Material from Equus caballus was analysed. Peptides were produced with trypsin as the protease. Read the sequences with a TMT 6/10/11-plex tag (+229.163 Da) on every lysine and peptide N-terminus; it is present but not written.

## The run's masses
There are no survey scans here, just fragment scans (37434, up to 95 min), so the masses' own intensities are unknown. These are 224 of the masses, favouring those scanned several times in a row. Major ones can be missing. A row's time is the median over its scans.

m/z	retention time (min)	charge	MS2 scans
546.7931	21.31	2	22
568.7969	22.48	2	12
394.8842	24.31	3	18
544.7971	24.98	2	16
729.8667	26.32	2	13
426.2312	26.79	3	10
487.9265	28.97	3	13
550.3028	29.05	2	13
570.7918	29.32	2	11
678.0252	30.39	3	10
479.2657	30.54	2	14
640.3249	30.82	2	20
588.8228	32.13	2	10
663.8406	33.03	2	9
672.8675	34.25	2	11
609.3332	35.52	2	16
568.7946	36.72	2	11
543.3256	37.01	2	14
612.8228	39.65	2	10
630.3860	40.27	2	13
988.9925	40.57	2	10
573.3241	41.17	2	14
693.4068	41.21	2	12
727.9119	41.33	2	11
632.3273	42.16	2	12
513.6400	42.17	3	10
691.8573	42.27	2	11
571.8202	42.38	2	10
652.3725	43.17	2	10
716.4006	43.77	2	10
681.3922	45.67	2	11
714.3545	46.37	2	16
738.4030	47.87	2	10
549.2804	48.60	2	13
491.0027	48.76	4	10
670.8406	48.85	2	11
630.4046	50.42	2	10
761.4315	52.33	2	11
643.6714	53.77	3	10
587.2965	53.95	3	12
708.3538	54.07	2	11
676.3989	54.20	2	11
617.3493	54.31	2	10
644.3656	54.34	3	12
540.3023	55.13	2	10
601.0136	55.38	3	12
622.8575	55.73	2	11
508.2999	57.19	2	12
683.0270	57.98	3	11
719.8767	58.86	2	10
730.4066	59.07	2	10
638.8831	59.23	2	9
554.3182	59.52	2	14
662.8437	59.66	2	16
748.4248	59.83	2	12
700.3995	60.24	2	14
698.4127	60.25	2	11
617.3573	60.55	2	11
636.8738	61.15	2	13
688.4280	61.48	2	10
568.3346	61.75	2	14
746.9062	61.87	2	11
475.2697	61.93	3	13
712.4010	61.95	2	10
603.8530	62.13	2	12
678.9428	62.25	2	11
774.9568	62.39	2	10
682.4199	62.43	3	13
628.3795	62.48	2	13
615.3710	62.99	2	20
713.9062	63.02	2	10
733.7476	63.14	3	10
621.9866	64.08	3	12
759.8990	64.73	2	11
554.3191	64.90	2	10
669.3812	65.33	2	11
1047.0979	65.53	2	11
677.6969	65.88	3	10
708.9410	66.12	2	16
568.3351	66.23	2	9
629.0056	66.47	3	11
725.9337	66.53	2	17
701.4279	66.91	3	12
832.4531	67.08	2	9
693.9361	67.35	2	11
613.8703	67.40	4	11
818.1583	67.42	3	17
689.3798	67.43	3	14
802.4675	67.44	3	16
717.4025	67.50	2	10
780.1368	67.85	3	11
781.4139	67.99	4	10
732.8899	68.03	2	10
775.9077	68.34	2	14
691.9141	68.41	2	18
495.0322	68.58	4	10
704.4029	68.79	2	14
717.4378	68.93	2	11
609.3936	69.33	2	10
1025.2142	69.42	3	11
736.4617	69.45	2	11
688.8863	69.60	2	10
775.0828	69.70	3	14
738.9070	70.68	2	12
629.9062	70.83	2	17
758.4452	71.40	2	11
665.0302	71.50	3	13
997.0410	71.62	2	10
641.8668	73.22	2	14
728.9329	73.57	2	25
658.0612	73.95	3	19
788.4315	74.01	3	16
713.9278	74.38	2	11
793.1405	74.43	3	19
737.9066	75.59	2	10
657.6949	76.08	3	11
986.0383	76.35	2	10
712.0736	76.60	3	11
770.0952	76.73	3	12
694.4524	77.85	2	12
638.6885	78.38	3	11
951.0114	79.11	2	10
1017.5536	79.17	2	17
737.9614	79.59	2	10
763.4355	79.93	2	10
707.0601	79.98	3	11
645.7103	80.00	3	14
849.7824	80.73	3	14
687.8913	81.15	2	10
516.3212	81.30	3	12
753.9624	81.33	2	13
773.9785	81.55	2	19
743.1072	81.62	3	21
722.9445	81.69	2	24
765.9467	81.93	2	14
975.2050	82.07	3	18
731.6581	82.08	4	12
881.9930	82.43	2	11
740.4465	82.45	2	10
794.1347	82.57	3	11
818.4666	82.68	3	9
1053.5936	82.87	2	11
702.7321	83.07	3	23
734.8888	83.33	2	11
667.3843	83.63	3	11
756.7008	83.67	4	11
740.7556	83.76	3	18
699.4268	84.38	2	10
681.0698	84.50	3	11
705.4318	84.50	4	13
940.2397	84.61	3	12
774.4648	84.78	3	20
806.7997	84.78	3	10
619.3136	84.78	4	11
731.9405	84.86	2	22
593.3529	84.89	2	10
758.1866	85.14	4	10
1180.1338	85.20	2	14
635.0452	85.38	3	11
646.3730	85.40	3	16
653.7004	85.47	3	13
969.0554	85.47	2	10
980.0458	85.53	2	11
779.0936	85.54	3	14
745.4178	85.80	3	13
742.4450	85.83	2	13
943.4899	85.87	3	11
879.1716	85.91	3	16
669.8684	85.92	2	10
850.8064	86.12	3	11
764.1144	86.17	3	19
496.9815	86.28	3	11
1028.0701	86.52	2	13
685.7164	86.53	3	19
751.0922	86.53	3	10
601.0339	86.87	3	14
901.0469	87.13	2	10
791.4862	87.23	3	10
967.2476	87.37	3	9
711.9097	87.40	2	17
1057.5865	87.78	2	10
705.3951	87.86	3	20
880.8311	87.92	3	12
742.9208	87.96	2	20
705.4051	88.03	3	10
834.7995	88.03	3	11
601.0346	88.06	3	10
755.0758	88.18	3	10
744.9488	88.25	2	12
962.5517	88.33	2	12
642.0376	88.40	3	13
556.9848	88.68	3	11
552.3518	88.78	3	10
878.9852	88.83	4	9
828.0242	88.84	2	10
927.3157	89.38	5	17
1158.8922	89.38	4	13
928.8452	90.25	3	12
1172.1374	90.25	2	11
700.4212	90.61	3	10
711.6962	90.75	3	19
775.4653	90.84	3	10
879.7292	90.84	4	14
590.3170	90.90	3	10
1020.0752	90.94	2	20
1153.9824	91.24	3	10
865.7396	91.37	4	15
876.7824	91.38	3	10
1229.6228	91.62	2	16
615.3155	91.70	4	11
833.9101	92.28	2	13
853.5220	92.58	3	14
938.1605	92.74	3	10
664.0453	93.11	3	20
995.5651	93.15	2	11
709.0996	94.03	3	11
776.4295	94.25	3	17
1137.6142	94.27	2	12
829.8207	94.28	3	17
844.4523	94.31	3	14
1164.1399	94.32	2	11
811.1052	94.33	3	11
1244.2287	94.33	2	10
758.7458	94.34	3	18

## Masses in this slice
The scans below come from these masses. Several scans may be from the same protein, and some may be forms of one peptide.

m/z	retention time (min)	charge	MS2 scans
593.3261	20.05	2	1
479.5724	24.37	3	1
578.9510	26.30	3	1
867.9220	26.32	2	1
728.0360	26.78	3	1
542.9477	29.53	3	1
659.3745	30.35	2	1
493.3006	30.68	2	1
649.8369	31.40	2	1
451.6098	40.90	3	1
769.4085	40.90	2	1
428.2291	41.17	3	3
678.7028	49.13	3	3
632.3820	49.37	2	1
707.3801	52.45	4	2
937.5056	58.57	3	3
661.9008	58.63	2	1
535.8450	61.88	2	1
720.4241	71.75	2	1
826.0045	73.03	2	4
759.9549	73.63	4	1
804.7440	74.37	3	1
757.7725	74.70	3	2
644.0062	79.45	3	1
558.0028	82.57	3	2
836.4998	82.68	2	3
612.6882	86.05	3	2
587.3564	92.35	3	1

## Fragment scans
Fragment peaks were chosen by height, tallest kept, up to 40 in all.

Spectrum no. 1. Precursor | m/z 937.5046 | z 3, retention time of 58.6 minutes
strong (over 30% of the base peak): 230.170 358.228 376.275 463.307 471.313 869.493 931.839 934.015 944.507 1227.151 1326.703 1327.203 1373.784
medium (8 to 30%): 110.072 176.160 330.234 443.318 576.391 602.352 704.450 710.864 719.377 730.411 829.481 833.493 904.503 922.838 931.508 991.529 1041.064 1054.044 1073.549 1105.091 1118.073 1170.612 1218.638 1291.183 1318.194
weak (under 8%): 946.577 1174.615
Explained peaks:
376.275: y1
463.307: y2
576.391: y3
704.450: y4
833.493: y5
946.577: y6
1373.784: y10
869.493: y13++
934.015: y14++
991.529: y15++
1041.064: y16++
1105.091: y17++
1170.612: y18++
1227.151: y19++
358.228: b1
471.313: b2
602.352: b3
730.411: b4
829.481: b5
944.507: b6
1073.549: b7
719.377: b10++
1054.044: b16++
1118.073: b17++
1174.615: b18++
1218.638: y19-NH3++
710.864: b10-NH3++
330.234: a1
443.318: a2
931.508: precursor-H2O+++
931.839: precursor-NH3+++
110.072: immonium H
230.170: cleaved tag
Peptide: QIMQVDEHARPQTTLEQLSK
Est. probability: 0.99
Other candidates: none in contention

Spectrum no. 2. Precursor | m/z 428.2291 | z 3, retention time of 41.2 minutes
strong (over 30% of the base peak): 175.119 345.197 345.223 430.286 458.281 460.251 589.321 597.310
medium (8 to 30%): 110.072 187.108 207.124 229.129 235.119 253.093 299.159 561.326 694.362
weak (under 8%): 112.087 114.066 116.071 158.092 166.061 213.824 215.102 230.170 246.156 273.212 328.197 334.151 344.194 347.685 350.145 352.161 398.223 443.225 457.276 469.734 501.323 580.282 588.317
Explained peaks:
175.119: y1
246.156: y2
345.223: y3
460.251: y4
597.310: y5
299.159: y5++
694.362: y6
347.685: y6++
345.197: b1
458.281: b2
589.321: b3
469.734: b6++
158.092: y1-NH3
229.129: y2-NH3
328.197: y3-NH3
443.225: y4-NH3
580.282: y5-NH3
430.286: a2
561.326: a3
187.108: int(DV-CO)
207.124: int(PH-CO)
215.102: int(DV)
235.119: int(PH)
253.093: int(HD)
350.145: int(PHD)
352.161: int(HDV)
110.072: immonium H
112.087: immonium R-NH3
230.170: cleaved tag
Peptide: DLMPHDVAR
Est. probability: 0.99
Other candidates: none in contention

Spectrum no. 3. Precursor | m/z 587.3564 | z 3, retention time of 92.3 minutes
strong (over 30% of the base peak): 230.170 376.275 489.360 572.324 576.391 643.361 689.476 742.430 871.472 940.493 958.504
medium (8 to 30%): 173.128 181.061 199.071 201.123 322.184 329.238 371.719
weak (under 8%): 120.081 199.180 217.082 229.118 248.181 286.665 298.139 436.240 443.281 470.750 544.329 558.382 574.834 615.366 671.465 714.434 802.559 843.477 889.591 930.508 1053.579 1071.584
Explained peaks:
376.275: y1
489.360: y2
576.391: y3
689.476: y4
802.559: y5
889.591: y6
329.238: b1
443.281: b2
572.324: b3
643.361: b4
742.430: b5
871.472: b6
958.504: b7
1071.584: b8
558.382: y3-H2O
671.465: y4-H2O
940.493: b7-H2O
1053.579: b8-H2O
544.329: a3
615.366: a4
714.434: a5
843.477: a6
930.508: a7
173.128: int(SL-CO)
199.071: int(ES-H2O)
201.123: int(SL)
217.082: int(ES)
229.118: int(VE)
230.170: cleaved tag
Peptide: VNEAVESLLSLK
Est. probability: 0.99
Other candidates: none in contention

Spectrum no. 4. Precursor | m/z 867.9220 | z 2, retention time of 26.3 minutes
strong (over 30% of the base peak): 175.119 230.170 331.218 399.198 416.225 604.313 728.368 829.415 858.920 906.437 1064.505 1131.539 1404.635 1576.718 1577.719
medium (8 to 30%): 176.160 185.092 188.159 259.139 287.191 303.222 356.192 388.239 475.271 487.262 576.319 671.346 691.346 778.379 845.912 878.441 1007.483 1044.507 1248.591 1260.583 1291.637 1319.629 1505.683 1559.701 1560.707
Explained peaks:
175.119: y1
416.225: y4
487.262: y5
671.346: y7
728.368: y8
829.415: y9
1044.507: y11
1131.539: y12
1260.583: y13
1404.635: y15
331.218: b1
388.239: b2
475.271: b3
604.313: b4
691.346: b5
778.379: b6
906.437: b7
1007.483: b8
1064.505: b9
1248.591: b11
1319.629: b12
399.198: y4-NH3
303.222: a1
576.319: a4
878.441: a7
1291.637: a12
858.920: precursor-H2O++
185.092: int(PS)
230.170: cleaved tag
Peptide: TGSESSQTGPSAPSGR
Est. probability: 0.99
Other candidates: none in contention

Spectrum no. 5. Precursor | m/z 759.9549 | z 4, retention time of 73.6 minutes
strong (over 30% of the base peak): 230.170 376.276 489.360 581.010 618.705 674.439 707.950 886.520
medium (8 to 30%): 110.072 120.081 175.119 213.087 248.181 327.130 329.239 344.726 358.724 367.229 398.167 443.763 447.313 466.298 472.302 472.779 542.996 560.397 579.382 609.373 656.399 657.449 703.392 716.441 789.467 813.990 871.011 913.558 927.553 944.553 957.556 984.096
Explained peaks:
376.276: y1
489.360: y2
560.397: y3
674.439: y4
789.467: y5
886.520: y6
443.763: y6++
957.556: y7
367.229: b1
466.298: b2
579.382: b3
716.441: b4
358.724: b4++
944.553: b6
472.779: b6++
707.950: b8++
472.302: b8+++
813.990: b10++
542.996: b10+++
871.011: b11++
581.010: b11+++
927.553: b12++
618.705: b12+++
984.096: b13++
656.399: b13+++
213.087: int(PD)
327.130: int(PDN)
398.167: int(APDN)
110.072: immonium H
230.170: cleaved tag
Peptide: HVLHLDIKPDNLLLAPDNALK
Est. probability: 0.99
Other candidates: none in contention

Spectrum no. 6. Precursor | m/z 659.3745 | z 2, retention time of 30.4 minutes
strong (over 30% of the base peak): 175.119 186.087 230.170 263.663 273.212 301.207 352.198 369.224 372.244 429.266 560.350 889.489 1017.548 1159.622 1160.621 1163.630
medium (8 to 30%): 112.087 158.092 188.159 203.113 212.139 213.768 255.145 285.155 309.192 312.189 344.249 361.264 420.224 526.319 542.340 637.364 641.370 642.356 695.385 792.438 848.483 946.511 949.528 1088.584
Explained peaks:
175.119: y1
369.224: y3
695.385: y6
792.438: y7
889.489: y8
946.511: y9
1017.548: y10
301.207: b1
372.244: b2
429.266: b3
526.319: b4
848.483: b7
949.528: b8
158.092: y1-NH3
255.145: y2-NH3
352.198: y3-NH3
273.212: a1
344.249: a2
420.224: int(PPPQ)
112.087: immonium R-NH3
230.170: cleaved tag
Peptide: AAGPPPQTPPR
Est. probability: 0.99
Other candidates: none in contention

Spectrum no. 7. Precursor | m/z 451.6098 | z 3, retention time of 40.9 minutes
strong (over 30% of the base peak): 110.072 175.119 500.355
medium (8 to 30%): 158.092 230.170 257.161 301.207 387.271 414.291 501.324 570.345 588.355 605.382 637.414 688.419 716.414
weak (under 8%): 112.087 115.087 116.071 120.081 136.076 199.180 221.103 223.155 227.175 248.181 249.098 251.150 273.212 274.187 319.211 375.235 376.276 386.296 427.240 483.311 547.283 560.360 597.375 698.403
Explained peaks:
175.119: y1
274.187: y2
387.271: y3
500.355: y4
637.414: y5
319.211: y5++
301.207: b1
414.291: b2
501.324: b3
588.355: b4
716.414: b5
427.240: b6++
158.092: y1-NH3
257.161: y2-NH3
483.311: b3-H2O
570.345: b4-H2O
698.403: b5-H2O
273.212: a1
386.296: a2
560.360: a4
688.419: a5
199.180: int(LI-CO)
223.155: int(HL-CO)
227.175: int(LI)
251.150: int(HL)
110.072: immonium H
112.087: immonium R-NH3
230.170: cleaved tag
Peptide: AISSQHLIVR
Est. probability: 0.99
Other candidates: none in contention

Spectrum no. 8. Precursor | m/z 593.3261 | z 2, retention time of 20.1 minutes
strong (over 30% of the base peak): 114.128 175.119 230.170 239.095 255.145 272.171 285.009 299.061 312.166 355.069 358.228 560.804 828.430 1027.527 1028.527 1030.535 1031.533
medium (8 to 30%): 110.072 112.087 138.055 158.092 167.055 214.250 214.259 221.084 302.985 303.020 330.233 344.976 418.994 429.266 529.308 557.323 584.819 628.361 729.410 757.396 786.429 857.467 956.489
Explained peaks:
175.119: y1
272.171: y2
757.396: y8
828.430: y9
358.228: b1
429.266: b2
557.323: b3
628.361: b4
729.410: b5
786.429: b6
857.467: b7
158.092: y1-NH3
255.145: y2-NH3
312.166: y3-NH3
330.233: a1
584.819: precursor-NH3++
112.087: immonium R-NH3
230.170: cleaved tag
Peptide: QAQATGAGPR
Est. probability: 0.99
Other candidates: none in contention

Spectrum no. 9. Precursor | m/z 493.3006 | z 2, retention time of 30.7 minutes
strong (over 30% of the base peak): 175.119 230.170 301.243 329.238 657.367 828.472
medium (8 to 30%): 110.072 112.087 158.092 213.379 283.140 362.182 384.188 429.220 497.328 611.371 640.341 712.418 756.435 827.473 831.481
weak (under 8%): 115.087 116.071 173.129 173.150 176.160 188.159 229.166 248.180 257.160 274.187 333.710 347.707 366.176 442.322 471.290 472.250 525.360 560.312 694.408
Explained peaks:
175.119: y1
274.187: y2
560.312: y5
657.367: y6
329.238: b1
497.328: b3
611.371: b4
712.418: b5
158.092: y1-NH3
257.160: y2-NH3
472.250: y4-NH3
640.341: y6-NH3
694.408: b5-H2O
301.243: a1
283.140: int(PAN)
384.188: int(PANT)
112.087: immonium R-NH3
230.170: cleaved tag
Peptide: VPANTVR
Est. probability: 0.99
Other candidates: none in contention

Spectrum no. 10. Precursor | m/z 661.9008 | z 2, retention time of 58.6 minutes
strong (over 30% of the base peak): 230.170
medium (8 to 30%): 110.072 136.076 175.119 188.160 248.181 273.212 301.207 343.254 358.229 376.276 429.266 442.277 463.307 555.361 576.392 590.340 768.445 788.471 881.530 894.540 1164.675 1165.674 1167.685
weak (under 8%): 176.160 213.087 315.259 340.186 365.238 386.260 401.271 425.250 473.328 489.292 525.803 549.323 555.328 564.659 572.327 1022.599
Explained peaks:
175.119: y1
442.277: y4
555.361: y5
894.540: y8
1022.599: y10
301.207: b1
358.229: b2
429.266: b3
768.445: b6
881.530: b7
425.250: y4-NH3
273.212: a1
401.271: a3
340.186: int(PLE)
230.170: cleaved tag
Peptide: AGAPLEIPVAR
Est. probability: 0.99
Other candidates: none in contention

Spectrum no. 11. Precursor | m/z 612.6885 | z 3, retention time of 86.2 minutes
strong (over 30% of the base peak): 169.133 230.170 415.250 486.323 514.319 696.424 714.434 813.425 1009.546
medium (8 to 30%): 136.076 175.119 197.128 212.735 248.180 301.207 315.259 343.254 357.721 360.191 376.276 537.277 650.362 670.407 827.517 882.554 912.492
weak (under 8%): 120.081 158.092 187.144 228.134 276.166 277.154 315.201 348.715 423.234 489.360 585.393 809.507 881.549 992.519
Explained peaks:
175.119: y1
276.166: y2
423.234: y3
537.277: y4
650.362: y5
813.425: y6
912.492: y7
1009.546: y8
301.207: b1
415.250: b2
514.319: b3
714.434: b5
827.517: b6
158.092: y1-NH3
992.519: y8-NH3
696.424: b5-H2O
809.507: b6-H2O
486.323: a3
169.133: int(PV-CO)
197.128: int(PV)
228.134: int(LN)
277.154: int(YL)
360.191: int(PVY)
120.081: immonium F
136.076: immonium Y
230.170: cleaved tag
Peptide: ANVVTLPVYLNFTR
Est. probability: 0.99
Other candidates: none in contention

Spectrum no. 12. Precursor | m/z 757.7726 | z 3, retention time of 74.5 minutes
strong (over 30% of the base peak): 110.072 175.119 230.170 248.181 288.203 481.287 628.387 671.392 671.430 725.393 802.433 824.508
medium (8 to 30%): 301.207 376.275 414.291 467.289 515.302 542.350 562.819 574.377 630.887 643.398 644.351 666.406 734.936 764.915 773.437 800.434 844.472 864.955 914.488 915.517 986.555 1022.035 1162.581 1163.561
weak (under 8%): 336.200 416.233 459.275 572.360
Explained peaks:
376.275: y1
574.377: y3
671.430: y4
301.207: b1
416.233: b2
515.302: b3
628.387: b4
824.508: b6
481.287: b7++
562.819: b8++
644.351: b9++
110.072: immonium H
230.170: cleaved tag
Peptide: ADVIPVHYYLISPPTK
Est. probability: 0.99
Other candidates: none in contention

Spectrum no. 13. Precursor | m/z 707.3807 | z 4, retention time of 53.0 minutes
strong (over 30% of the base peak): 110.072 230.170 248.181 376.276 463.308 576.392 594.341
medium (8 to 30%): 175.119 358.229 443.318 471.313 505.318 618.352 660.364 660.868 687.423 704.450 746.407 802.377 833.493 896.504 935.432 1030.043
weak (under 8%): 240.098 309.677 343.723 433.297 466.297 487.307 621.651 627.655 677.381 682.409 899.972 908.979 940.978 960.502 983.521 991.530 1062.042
Relative to scan 1, this peptide measures about 16.00 Da heavier. Recurring here: that scan's b1, b2, y1, y2, y3, y4, y5 and y15++. Shifted by that mass, divided by the ion's charge: scan 1's b3 to 618.352, b4 to 746.407, b6 to 960.502, b16++ to 1062.042.
Explained peaks:
376.276: y1
463.308: y2
576.392: y3
704.450: y4
833.493: y5
991.530: y15++
358.229: b1
471.313: b2
618.352: b3
746.407: b4
960.502: b6
940.978: b14++
627.655: b14+++
1062.042: b16++
687.423: y4-NH3
343.723: y4-H2O++
682.409: b4-CH4SO
896.504: b6-CH4SO
443.318: a2
110.072: immonium H
230.170: cleaved tag
Peptide: QIM[Oxidation]QVDEHARPQTTLEQLSK
Est. probability: 0.99
Other candidates: none in contention

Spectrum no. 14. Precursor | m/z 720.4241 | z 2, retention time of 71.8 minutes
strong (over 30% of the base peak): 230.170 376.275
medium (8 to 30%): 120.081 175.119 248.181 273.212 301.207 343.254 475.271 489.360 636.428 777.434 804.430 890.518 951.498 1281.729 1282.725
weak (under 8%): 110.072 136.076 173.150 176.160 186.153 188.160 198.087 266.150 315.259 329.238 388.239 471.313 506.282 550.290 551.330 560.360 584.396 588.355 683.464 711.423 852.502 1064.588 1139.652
Explained peaks:
376.275: y1
489.360: y2
636.428: y3
852.502: y5
1139.652: y8
301.207: b1
388.239: b2
475.271: b3
588.355: b4
804.430: b6
951.498: b7
1064.588: b8
273.212: a1
560.360: a4
711.423: precursor-H2O++
120.081: immonium F
230.170: cleaved tag
Peptide: ASSLTDFIK
Est. probability: 0.99
Other candidates: none in contention

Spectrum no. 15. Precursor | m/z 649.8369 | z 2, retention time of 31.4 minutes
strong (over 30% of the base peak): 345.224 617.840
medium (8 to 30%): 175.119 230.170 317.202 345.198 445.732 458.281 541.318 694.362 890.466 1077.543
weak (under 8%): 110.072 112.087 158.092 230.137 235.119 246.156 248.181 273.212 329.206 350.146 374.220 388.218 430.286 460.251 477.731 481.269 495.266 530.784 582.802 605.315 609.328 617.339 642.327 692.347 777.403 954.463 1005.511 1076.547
Against scan 2, the neutral mass is about 15.99 Da heavier. The peaks in common include scan 2's b1, b2, y1, y2, y3, y4 and y6. Shifted by that mass, divided by the ion's charge: scan 2's b3 to 605.315, b6++ to 477.731.
Explained peaks:
175.119: y1
246.156: y2
345.224: y3
460.251: y4
694.362: y6
345.198: b1
458.281: b2
605.315: b3
954.463: b6
477.731: b6++
158.092: y1-NH3
777.403: y7-CH4SO
541.318: b3-CH4SO
890.466: b6-CH4SO
317.202: a1
430.286: a2
617.840: precursor-CH4SO++
350.146: int(PHD)
110.072: immonium H
112.087: immonium R-NH3
230.170: cleaved tag
Peptide: DLM[Oxidation]PHDVAR
Est. probability: 0.99
Other candidates: none in contention

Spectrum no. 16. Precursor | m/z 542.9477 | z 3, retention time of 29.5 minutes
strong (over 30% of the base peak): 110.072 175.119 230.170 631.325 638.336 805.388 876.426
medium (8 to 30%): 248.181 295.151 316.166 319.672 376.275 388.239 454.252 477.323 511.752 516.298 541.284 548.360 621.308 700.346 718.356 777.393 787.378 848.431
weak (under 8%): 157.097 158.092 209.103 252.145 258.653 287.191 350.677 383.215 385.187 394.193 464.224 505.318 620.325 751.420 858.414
Explained peaks:
175.119: y1
383.215: y3
454.252: y4
541.284: y5
638.336: y6
319.672: y6++
751.420: y7
287.191: b1
388.239: b2
516.298: b3
631.325: b4
718.356: b5
805.388: b6
876.426: b7
158.092: y1-NH3
295.151: y2-NH3
621.308: y6-NH3
700.346: b5-H2O
787.378: b6-H2O
858.414: b7-H2O
777.393: a6
848.431: a7
209.103: int(AH)
464.224: int(PSAAH)
110.072: immonium H
230.170: cleaved tag
Peptide: GTQDSSALPSAAHR
Est. probability: 0.99
Other candidates: none in contention

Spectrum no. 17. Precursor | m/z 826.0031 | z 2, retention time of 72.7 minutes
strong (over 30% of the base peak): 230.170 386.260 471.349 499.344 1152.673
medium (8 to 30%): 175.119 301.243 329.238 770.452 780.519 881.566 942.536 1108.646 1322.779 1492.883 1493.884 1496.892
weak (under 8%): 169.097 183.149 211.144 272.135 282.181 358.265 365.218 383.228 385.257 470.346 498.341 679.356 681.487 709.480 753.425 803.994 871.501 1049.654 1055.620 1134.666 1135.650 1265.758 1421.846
Explained peaks:
175.119: y1
770.452: y7
871.501: y8
942.536: y9
1055.620: y10
1152.673: y11
1265.758: y12
1322.779: y13
329.238: b1
386.260: b2
499.344: b3
709.480: b5
780.519: b6
881.566: b7
1049.654: b9
272.135: y2-NH3
753.425: y7-NH3
1134.666: y11-H2O
1135.650: y11-NH3
301.243: a1
358.265: a2
471.349: a3
681.487: a5
169.097: int(PA)
183.149: int(IP-CO)
211.144: int(IP)
282.181: int(PIA)
383.228: int(PIAT)
230.170: cleaved tag
Peptide: VGIPIATPALTVNR
Est. probability: 0.99
Other candidates: none in contention

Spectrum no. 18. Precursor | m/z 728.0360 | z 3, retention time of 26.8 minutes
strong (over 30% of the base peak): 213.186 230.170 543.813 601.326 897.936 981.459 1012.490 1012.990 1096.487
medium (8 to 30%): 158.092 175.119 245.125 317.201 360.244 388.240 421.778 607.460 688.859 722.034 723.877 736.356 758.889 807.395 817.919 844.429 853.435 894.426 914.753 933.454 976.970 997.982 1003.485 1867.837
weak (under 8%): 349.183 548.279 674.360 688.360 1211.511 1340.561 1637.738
Explained peaks:
175.119: y1
349.183: y3
548.279: y5
736.356: y7
807.395: y8
894.426: y9
981.459: y10
1096.487: y11
1211.511: y12
1340.561: y13
897.936: y15++
933.454: y16++
317.201: b1
388.240: b2
421.778: b4++
543.813: b6++
601.326: b7++
688.360: b9++
723.877: b10++
817.919: b12++
853.435: b13++
158.092: y1-NH3
245.125: y2-NH3
844.429: b13-H2O++
360.244: a2
722.034: precursor-H2O+++
230.170: cleaved tag
688.859: b9++ isotope
Peptide: SAPKEDDSSASTAQSSR
Est. probability: 0.99
Other candidates: none in contention

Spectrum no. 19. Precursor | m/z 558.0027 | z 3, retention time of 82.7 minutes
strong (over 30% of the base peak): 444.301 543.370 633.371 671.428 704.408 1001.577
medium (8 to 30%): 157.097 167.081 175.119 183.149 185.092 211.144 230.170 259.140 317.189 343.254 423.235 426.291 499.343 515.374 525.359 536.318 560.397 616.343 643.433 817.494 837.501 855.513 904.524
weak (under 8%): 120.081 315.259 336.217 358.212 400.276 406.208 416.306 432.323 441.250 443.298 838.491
Explained peaks:
175.119: y1
423.235: y3
536.318: y4
633.371: y5
317.189: y5++
704.408: y6
817.494: y7
904.524: y8
1001.577: y9
343.254: b1
444.301: b2
543.370: b3
671.428: b4
855.513: b6
259.140: y2-NH3
406.208: y3-NH3
616.343: y5-NH3
426.291: b2-H2O
525.359: b3-H2O
837.501: b6-H2O
838.491: b6-NH3
315.259: a1
416.306: a2
515.374: a3
643.433: a4
157.097: int(PS-CO)
167.081: int(PS-H2O)
183.149: int(PL-CO)
185.092: int(PS)
211.144: int(PL)
358.212: int(PLF)
120.081: immonium F
230.170: cleaved tag
Peptide: LTVQPSLAPLFTR
Est. probability: 0.99
Other candidates: none in contention

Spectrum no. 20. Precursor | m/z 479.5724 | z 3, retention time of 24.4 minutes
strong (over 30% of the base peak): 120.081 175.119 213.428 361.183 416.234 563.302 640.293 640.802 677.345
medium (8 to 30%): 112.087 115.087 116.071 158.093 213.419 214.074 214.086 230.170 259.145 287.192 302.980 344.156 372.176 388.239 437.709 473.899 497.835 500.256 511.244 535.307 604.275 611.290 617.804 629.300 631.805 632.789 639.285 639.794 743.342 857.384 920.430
Explained peaks:
175.119: y1
361.183: y3
259.145: y4++
437.709: y7++
511.244: y8++
287.192: b1
416.234: b2
563.302: b3
677.345: b4
920.430: b6
631.805: b9++
158.093: y1-NH3
344.156: y3-NH3
500.256: y4-NH3
629.300: y5-NH3
743.342: y6-NH3
372.176: y6-NH3++
857.384: y7-NH3
388.239: a2
535.307: a3
473.899: precursor-NH3+++
112.087: immonium R-NH3
120.081: immonium F
230.170: cleaved tag
Peptide: GEFNNERGER
Est. probability: 0.99
Other candidates: none in contention

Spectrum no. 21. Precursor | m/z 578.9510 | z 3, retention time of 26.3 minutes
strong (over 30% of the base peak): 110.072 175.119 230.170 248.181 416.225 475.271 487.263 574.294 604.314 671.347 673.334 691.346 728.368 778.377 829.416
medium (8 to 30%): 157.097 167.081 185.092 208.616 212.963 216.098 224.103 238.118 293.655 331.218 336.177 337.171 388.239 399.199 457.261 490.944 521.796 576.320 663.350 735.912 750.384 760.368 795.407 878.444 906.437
The same neutral mass as scan 4, in a different charge state and at about the same time. Recurring here: that scan's b6, b7, y1, y4, y5, y7, y8 and y9.
Explained peaks:
175.119: y1
416.225: y4
208.616: y4++
487.263: y5
574.294: y6
671.347: y7
336.177: y7++
728.368: y8
829.416: y9
331.218: b1
388.239: b2
475.271: b3
604.314: b4
691.346: b5
778.377: b6
906.437: b7
399.199: y4-NH3
457.261: b3-H2O
673.334: b5-H2O
760.368: b6-H2O
576.320: a4
663.350: a5
750.384: a6
878.444: a7
157.097: int(PS-CO)
167.081: int(PS-H2O)
185.092: int(PS)
216.098: int(SQ)
230.170: cleaved tag
Peptide: TGSESSQTGPSAPSGR
Est. probability: 0.99
Other candidates: none in contention

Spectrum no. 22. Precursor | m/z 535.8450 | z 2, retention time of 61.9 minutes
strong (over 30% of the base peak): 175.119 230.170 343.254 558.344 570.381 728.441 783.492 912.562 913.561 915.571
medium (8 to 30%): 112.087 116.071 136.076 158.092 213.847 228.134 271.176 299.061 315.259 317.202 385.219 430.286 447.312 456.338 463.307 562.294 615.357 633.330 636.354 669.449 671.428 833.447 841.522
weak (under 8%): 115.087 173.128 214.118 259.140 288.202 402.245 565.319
Explained peaks:
175.119: y1
288.202: y2
402.245: y3
615.357: y5
728.441: y6
343.254: b1
456.338: b2
570.381: b3
669.449: b4
783.492: b5
158.092: y1-NH3
271.176: y2-NH3
385.219: y3-NH3
315.259: a1
214.118: int(NV)
228.134: int(LN)
112.087: immonium R-NH3
230.170: cleaved tag
Peptide: LLNVNIR
Est. probability: 0.99
Other candidates: none in contention

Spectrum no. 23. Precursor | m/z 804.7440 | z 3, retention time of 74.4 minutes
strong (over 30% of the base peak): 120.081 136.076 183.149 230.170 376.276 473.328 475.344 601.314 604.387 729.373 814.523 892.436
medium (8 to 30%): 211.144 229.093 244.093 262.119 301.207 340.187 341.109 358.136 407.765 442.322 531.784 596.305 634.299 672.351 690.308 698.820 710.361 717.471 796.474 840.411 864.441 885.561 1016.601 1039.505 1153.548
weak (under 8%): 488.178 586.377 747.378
Explained peaks:
376.276: y1
475.344: y2
604.387: y3
717.471: y4
814.523: y5
407.765: y5++
885.561: y6
1016.601: y7
301.207: b1
601.314: b4
672.351: b5
729.373: b6
892.436: b7
1039.505: b8
1153.548: b9
586.377: y3-H2O
864.441: a7
183.149: int(PI-CO)
211.144: int(PI)
229.093: int(NN)
244.093: int(NE)
262.119: int(FN)
340.187: int(PIE)
358.136: int(NNE)
120.081: immonium F
136.076: immonium Y
230.170: cleaved tag
Peptide: AANDAGYFNNEMAPIEVK
Est. probability: 0.99
Other candidates: none in contention

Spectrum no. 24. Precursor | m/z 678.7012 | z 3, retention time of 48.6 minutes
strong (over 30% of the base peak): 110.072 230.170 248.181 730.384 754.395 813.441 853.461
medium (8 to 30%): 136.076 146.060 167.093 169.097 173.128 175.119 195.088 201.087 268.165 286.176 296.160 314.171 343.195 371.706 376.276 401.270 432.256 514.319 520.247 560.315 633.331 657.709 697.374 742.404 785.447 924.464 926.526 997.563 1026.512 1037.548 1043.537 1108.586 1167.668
Explained peaks:
175.119: y1
520.247: y6
633.331: y7
730.384: y8
924.464: y10
1037.548: y11
1108.586: y12
514.319: b3
742.404: b6
813.441: b7
926.526: b8
997.563: b9
1167.668: b11
785.447: a7
167.093: int(GH-CO)
195.088: int(GH)
268.165: int(PLG)
110.072: immonium H
230.170: cleaved tag
Peptide: ANVNGGAIALGHPLGGSGSR
Est. probability: 0.99
Other candidates: none in contention

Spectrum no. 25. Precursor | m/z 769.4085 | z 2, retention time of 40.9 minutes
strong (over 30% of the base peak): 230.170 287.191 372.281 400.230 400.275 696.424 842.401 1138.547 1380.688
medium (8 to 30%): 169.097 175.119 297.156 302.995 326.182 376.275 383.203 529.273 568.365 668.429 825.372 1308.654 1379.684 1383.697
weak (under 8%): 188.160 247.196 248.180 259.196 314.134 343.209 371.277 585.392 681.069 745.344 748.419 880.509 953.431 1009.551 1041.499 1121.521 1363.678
Explained peaks:
175.119: y1
343.209: y3
400.230: y4
529.273: y5
745.344: y7
842.401: y8
1041.499: y10
1138.547: y11
287.191: b1
400.275: b2
568.365: b4
696.424: b5
880.509: b7
1009.551: b8
326.182: y3-NH3
383.203: y4-NH3
825.372: y8-NH3
953.431: y9-NH3
1121.521: y11-NH3
259.196: a1
372.281: a2
668.429: a5
169.097: int(PA)
297.156: int(PAQ)
314.134: int(PSE)
230.170: cleaved tag
Peptide: GIPAQPSEEGPAR
Est. probability: 0.99
Other candidates: none in contention

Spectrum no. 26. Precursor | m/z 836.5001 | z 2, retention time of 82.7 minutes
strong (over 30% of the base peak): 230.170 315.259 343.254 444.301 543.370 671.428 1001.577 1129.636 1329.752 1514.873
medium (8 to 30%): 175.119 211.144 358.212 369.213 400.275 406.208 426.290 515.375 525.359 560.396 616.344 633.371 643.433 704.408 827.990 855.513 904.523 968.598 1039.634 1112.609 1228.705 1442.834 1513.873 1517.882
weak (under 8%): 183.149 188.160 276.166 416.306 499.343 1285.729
The same neutral mass as scan 19, in a different charge state and at about the same time. The peaks in common include that scan's b3, b4, b6, y1, y5, y6, y8 and y9.
Explained peaks:
175.119: y1
276.166: y2
633.371: y5
704.408: y6
904.523: y8
1001.577: y9
1129.636: y10
1228.705: y11
1329.752: y12
343.254: b1
444.301: b2
543.370: b3
671.428: b4
855.513: b6
968.598: b7
1039.634: b8
406.208: y3-NH3
616.344: y5-NH3
1112.609: y10-NH3
426.290: b2-H2O
525.359: b3-H2O
315.259: a1
416.306: a2
515.375: a3
643.433: a4
827.990: precursor-NH3++
183.149: int(PL-CO)
211.144: int(PL)
358.212: int(PLF)
369.213: int(PSLA)
230.170: cleaved tag
Peptide: LTVQPSLAPLFTR
Est. probability: 0.99
Other candidates: none in contention

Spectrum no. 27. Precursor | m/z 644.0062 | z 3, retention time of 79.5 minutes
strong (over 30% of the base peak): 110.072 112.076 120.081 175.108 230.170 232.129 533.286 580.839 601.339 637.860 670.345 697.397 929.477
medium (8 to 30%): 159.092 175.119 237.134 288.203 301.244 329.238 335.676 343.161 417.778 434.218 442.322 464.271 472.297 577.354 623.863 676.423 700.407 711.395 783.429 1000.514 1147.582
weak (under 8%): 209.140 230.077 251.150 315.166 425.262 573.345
Explained peaks:
175.119: y1
434.218: y3
533.286: y4
670.345: y5
335.676: y5++
783.429: y6
472.297: b2
601.339: b3
700.407: b4
929.477: b6
1000.514: b7
1147.582: b8
573.345: a3
209.140: int(HV-CO)
230.077: int(ND)
237.134: int(HV)
251.150: int(LH)
343.161: int(EVN)
110.072: immonium H
120.081: immonium F
230.170: cleaved tag
Peptide: LEEVNDAFLHVMQR
Est. probability: 0.99
Other candidates: none in contention

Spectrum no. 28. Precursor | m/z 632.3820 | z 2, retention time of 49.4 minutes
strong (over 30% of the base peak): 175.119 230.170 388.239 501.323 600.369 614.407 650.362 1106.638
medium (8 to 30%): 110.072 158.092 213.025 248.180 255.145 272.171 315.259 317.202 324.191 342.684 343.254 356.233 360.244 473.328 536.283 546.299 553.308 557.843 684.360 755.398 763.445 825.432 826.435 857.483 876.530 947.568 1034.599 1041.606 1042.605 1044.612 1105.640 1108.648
Explained peaks:
175.119: y1
272.171: y2
553.308: y5
650.362: y6
763.445: y7
876.530: y8
947.568: y9
317.202: b1
388.239: b2
501.323: b3
614.407: b4
158.092: y1-NH3
255.145: y2-NH3
536.283: y5-NH3
360.244: a2
473.328: a3
230.170: cleaved tag
Peptide: SALLPPPSPR
Est. probability: 0.99
Other candidates: none in contention

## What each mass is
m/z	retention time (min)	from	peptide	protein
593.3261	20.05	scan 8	QAQATGAGPR	SPEG
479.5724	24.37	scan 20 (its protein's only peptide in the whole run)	GEFNNERGER	ATP1B1 (rests on one peptide)
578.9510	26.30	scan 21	TGSESSQTGPSAPSGR	EIF4B
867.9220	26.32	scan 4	TGSESSQTGPSAPSGR	EIF4B
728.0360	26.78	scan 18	SAPKEDDSSASTAQSSR	EIF4B
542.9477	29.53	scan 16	GTQDSSALPSAAHR	SPEG
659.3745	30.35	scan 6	AAGPPPQTPPR	SPEG
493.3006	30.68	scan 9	VPANTVR	MAVS
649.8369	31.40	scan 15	DLM[Oxidation]PHDVAR	HADHB
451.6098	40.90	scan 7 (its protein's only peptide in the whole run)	AISSQHLIVR	EPB42 (rests on one peptide)
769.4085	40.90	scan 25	GIPAQPSEEGPAR	EIF4B
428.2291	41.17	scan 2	DLMPHDVAR	HADHB
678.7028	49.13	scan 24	ANVNGGAIALGHPLGGSGSR	ACAA2
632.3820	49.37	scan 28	SALLPPPSPR	SPEG
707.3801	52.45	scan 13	QIM[Oxidation]QVDEHARPQTTLEQLSK	ACAA2
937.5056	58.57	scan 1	QIMQVDEHARPQTTLEQLSK	ACAA2
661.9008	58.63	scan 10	AGAPLEIPVAR	SPEG
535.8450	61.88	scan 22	LLNVNIR	EPRS1
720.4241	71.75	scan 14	ASSLTDFIK	LAMA2
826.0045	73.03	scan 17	VGIPIATPALTVNR	ACAA2
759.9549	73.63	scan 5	HVLHLDIKPDNLLLAPDNALK	SPEG
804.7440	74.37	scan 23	AANDAGYFNNEMAPIEVK	ACAA2
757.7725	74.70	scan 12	ADVIPVHYYLISPPTK	TPP2
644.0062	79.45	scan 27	LEEVNDAFLHVMQR	Enoyl reductase (ER) domain-containing protein (F7CZS1)
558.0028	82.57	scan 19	LTVQPSLAPLFTR	SPEG
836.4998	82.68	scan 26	LTVQPSLAPLFTR	SPEG
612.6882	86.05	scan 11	ANVVTLPVYLNFTR	DYNC1H1
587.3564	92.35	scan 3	VNEAVESLLSLK	EPRS1

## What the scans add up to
- Scans 1, 13, 17, 23 and 24: 4 peptides of Mitochondrial 3-ketoacyl-CoA thiolase-like protein (ACAA2, K9K2H8). These scans cover residues 77-90, 192-209, 215-234 and 341-360 of its 397 residues.
- Scans 3 and 22: 2 peptides of Bifunctional glutamate/proline--tRNA ligase (EPRS1, A0A3Q2LSB2). These scans cover residues 857-868 and 1341-1347 of its 1519 residues.
- Scans 4, 18, 21 and 25: 3 peptides of Eukaryotic translation initiation factor 4B (EIF4B, A0A5F5PKQ6). These scans cover residues 301-317, 381-396 and 473-485 of its 572 residues.
- Scans 5, 6, 8, 10, 16, 19, 26 and 28: 7 peptides of non-specific serine/threonine protein kinase (SPEG, A0A3Q2LQW8). These scans cover residues 211-220, 303-312, 1049-1061, 2138-2148, 2762-2775, 2833-2843 and 3068-3088 of its 3255 residues.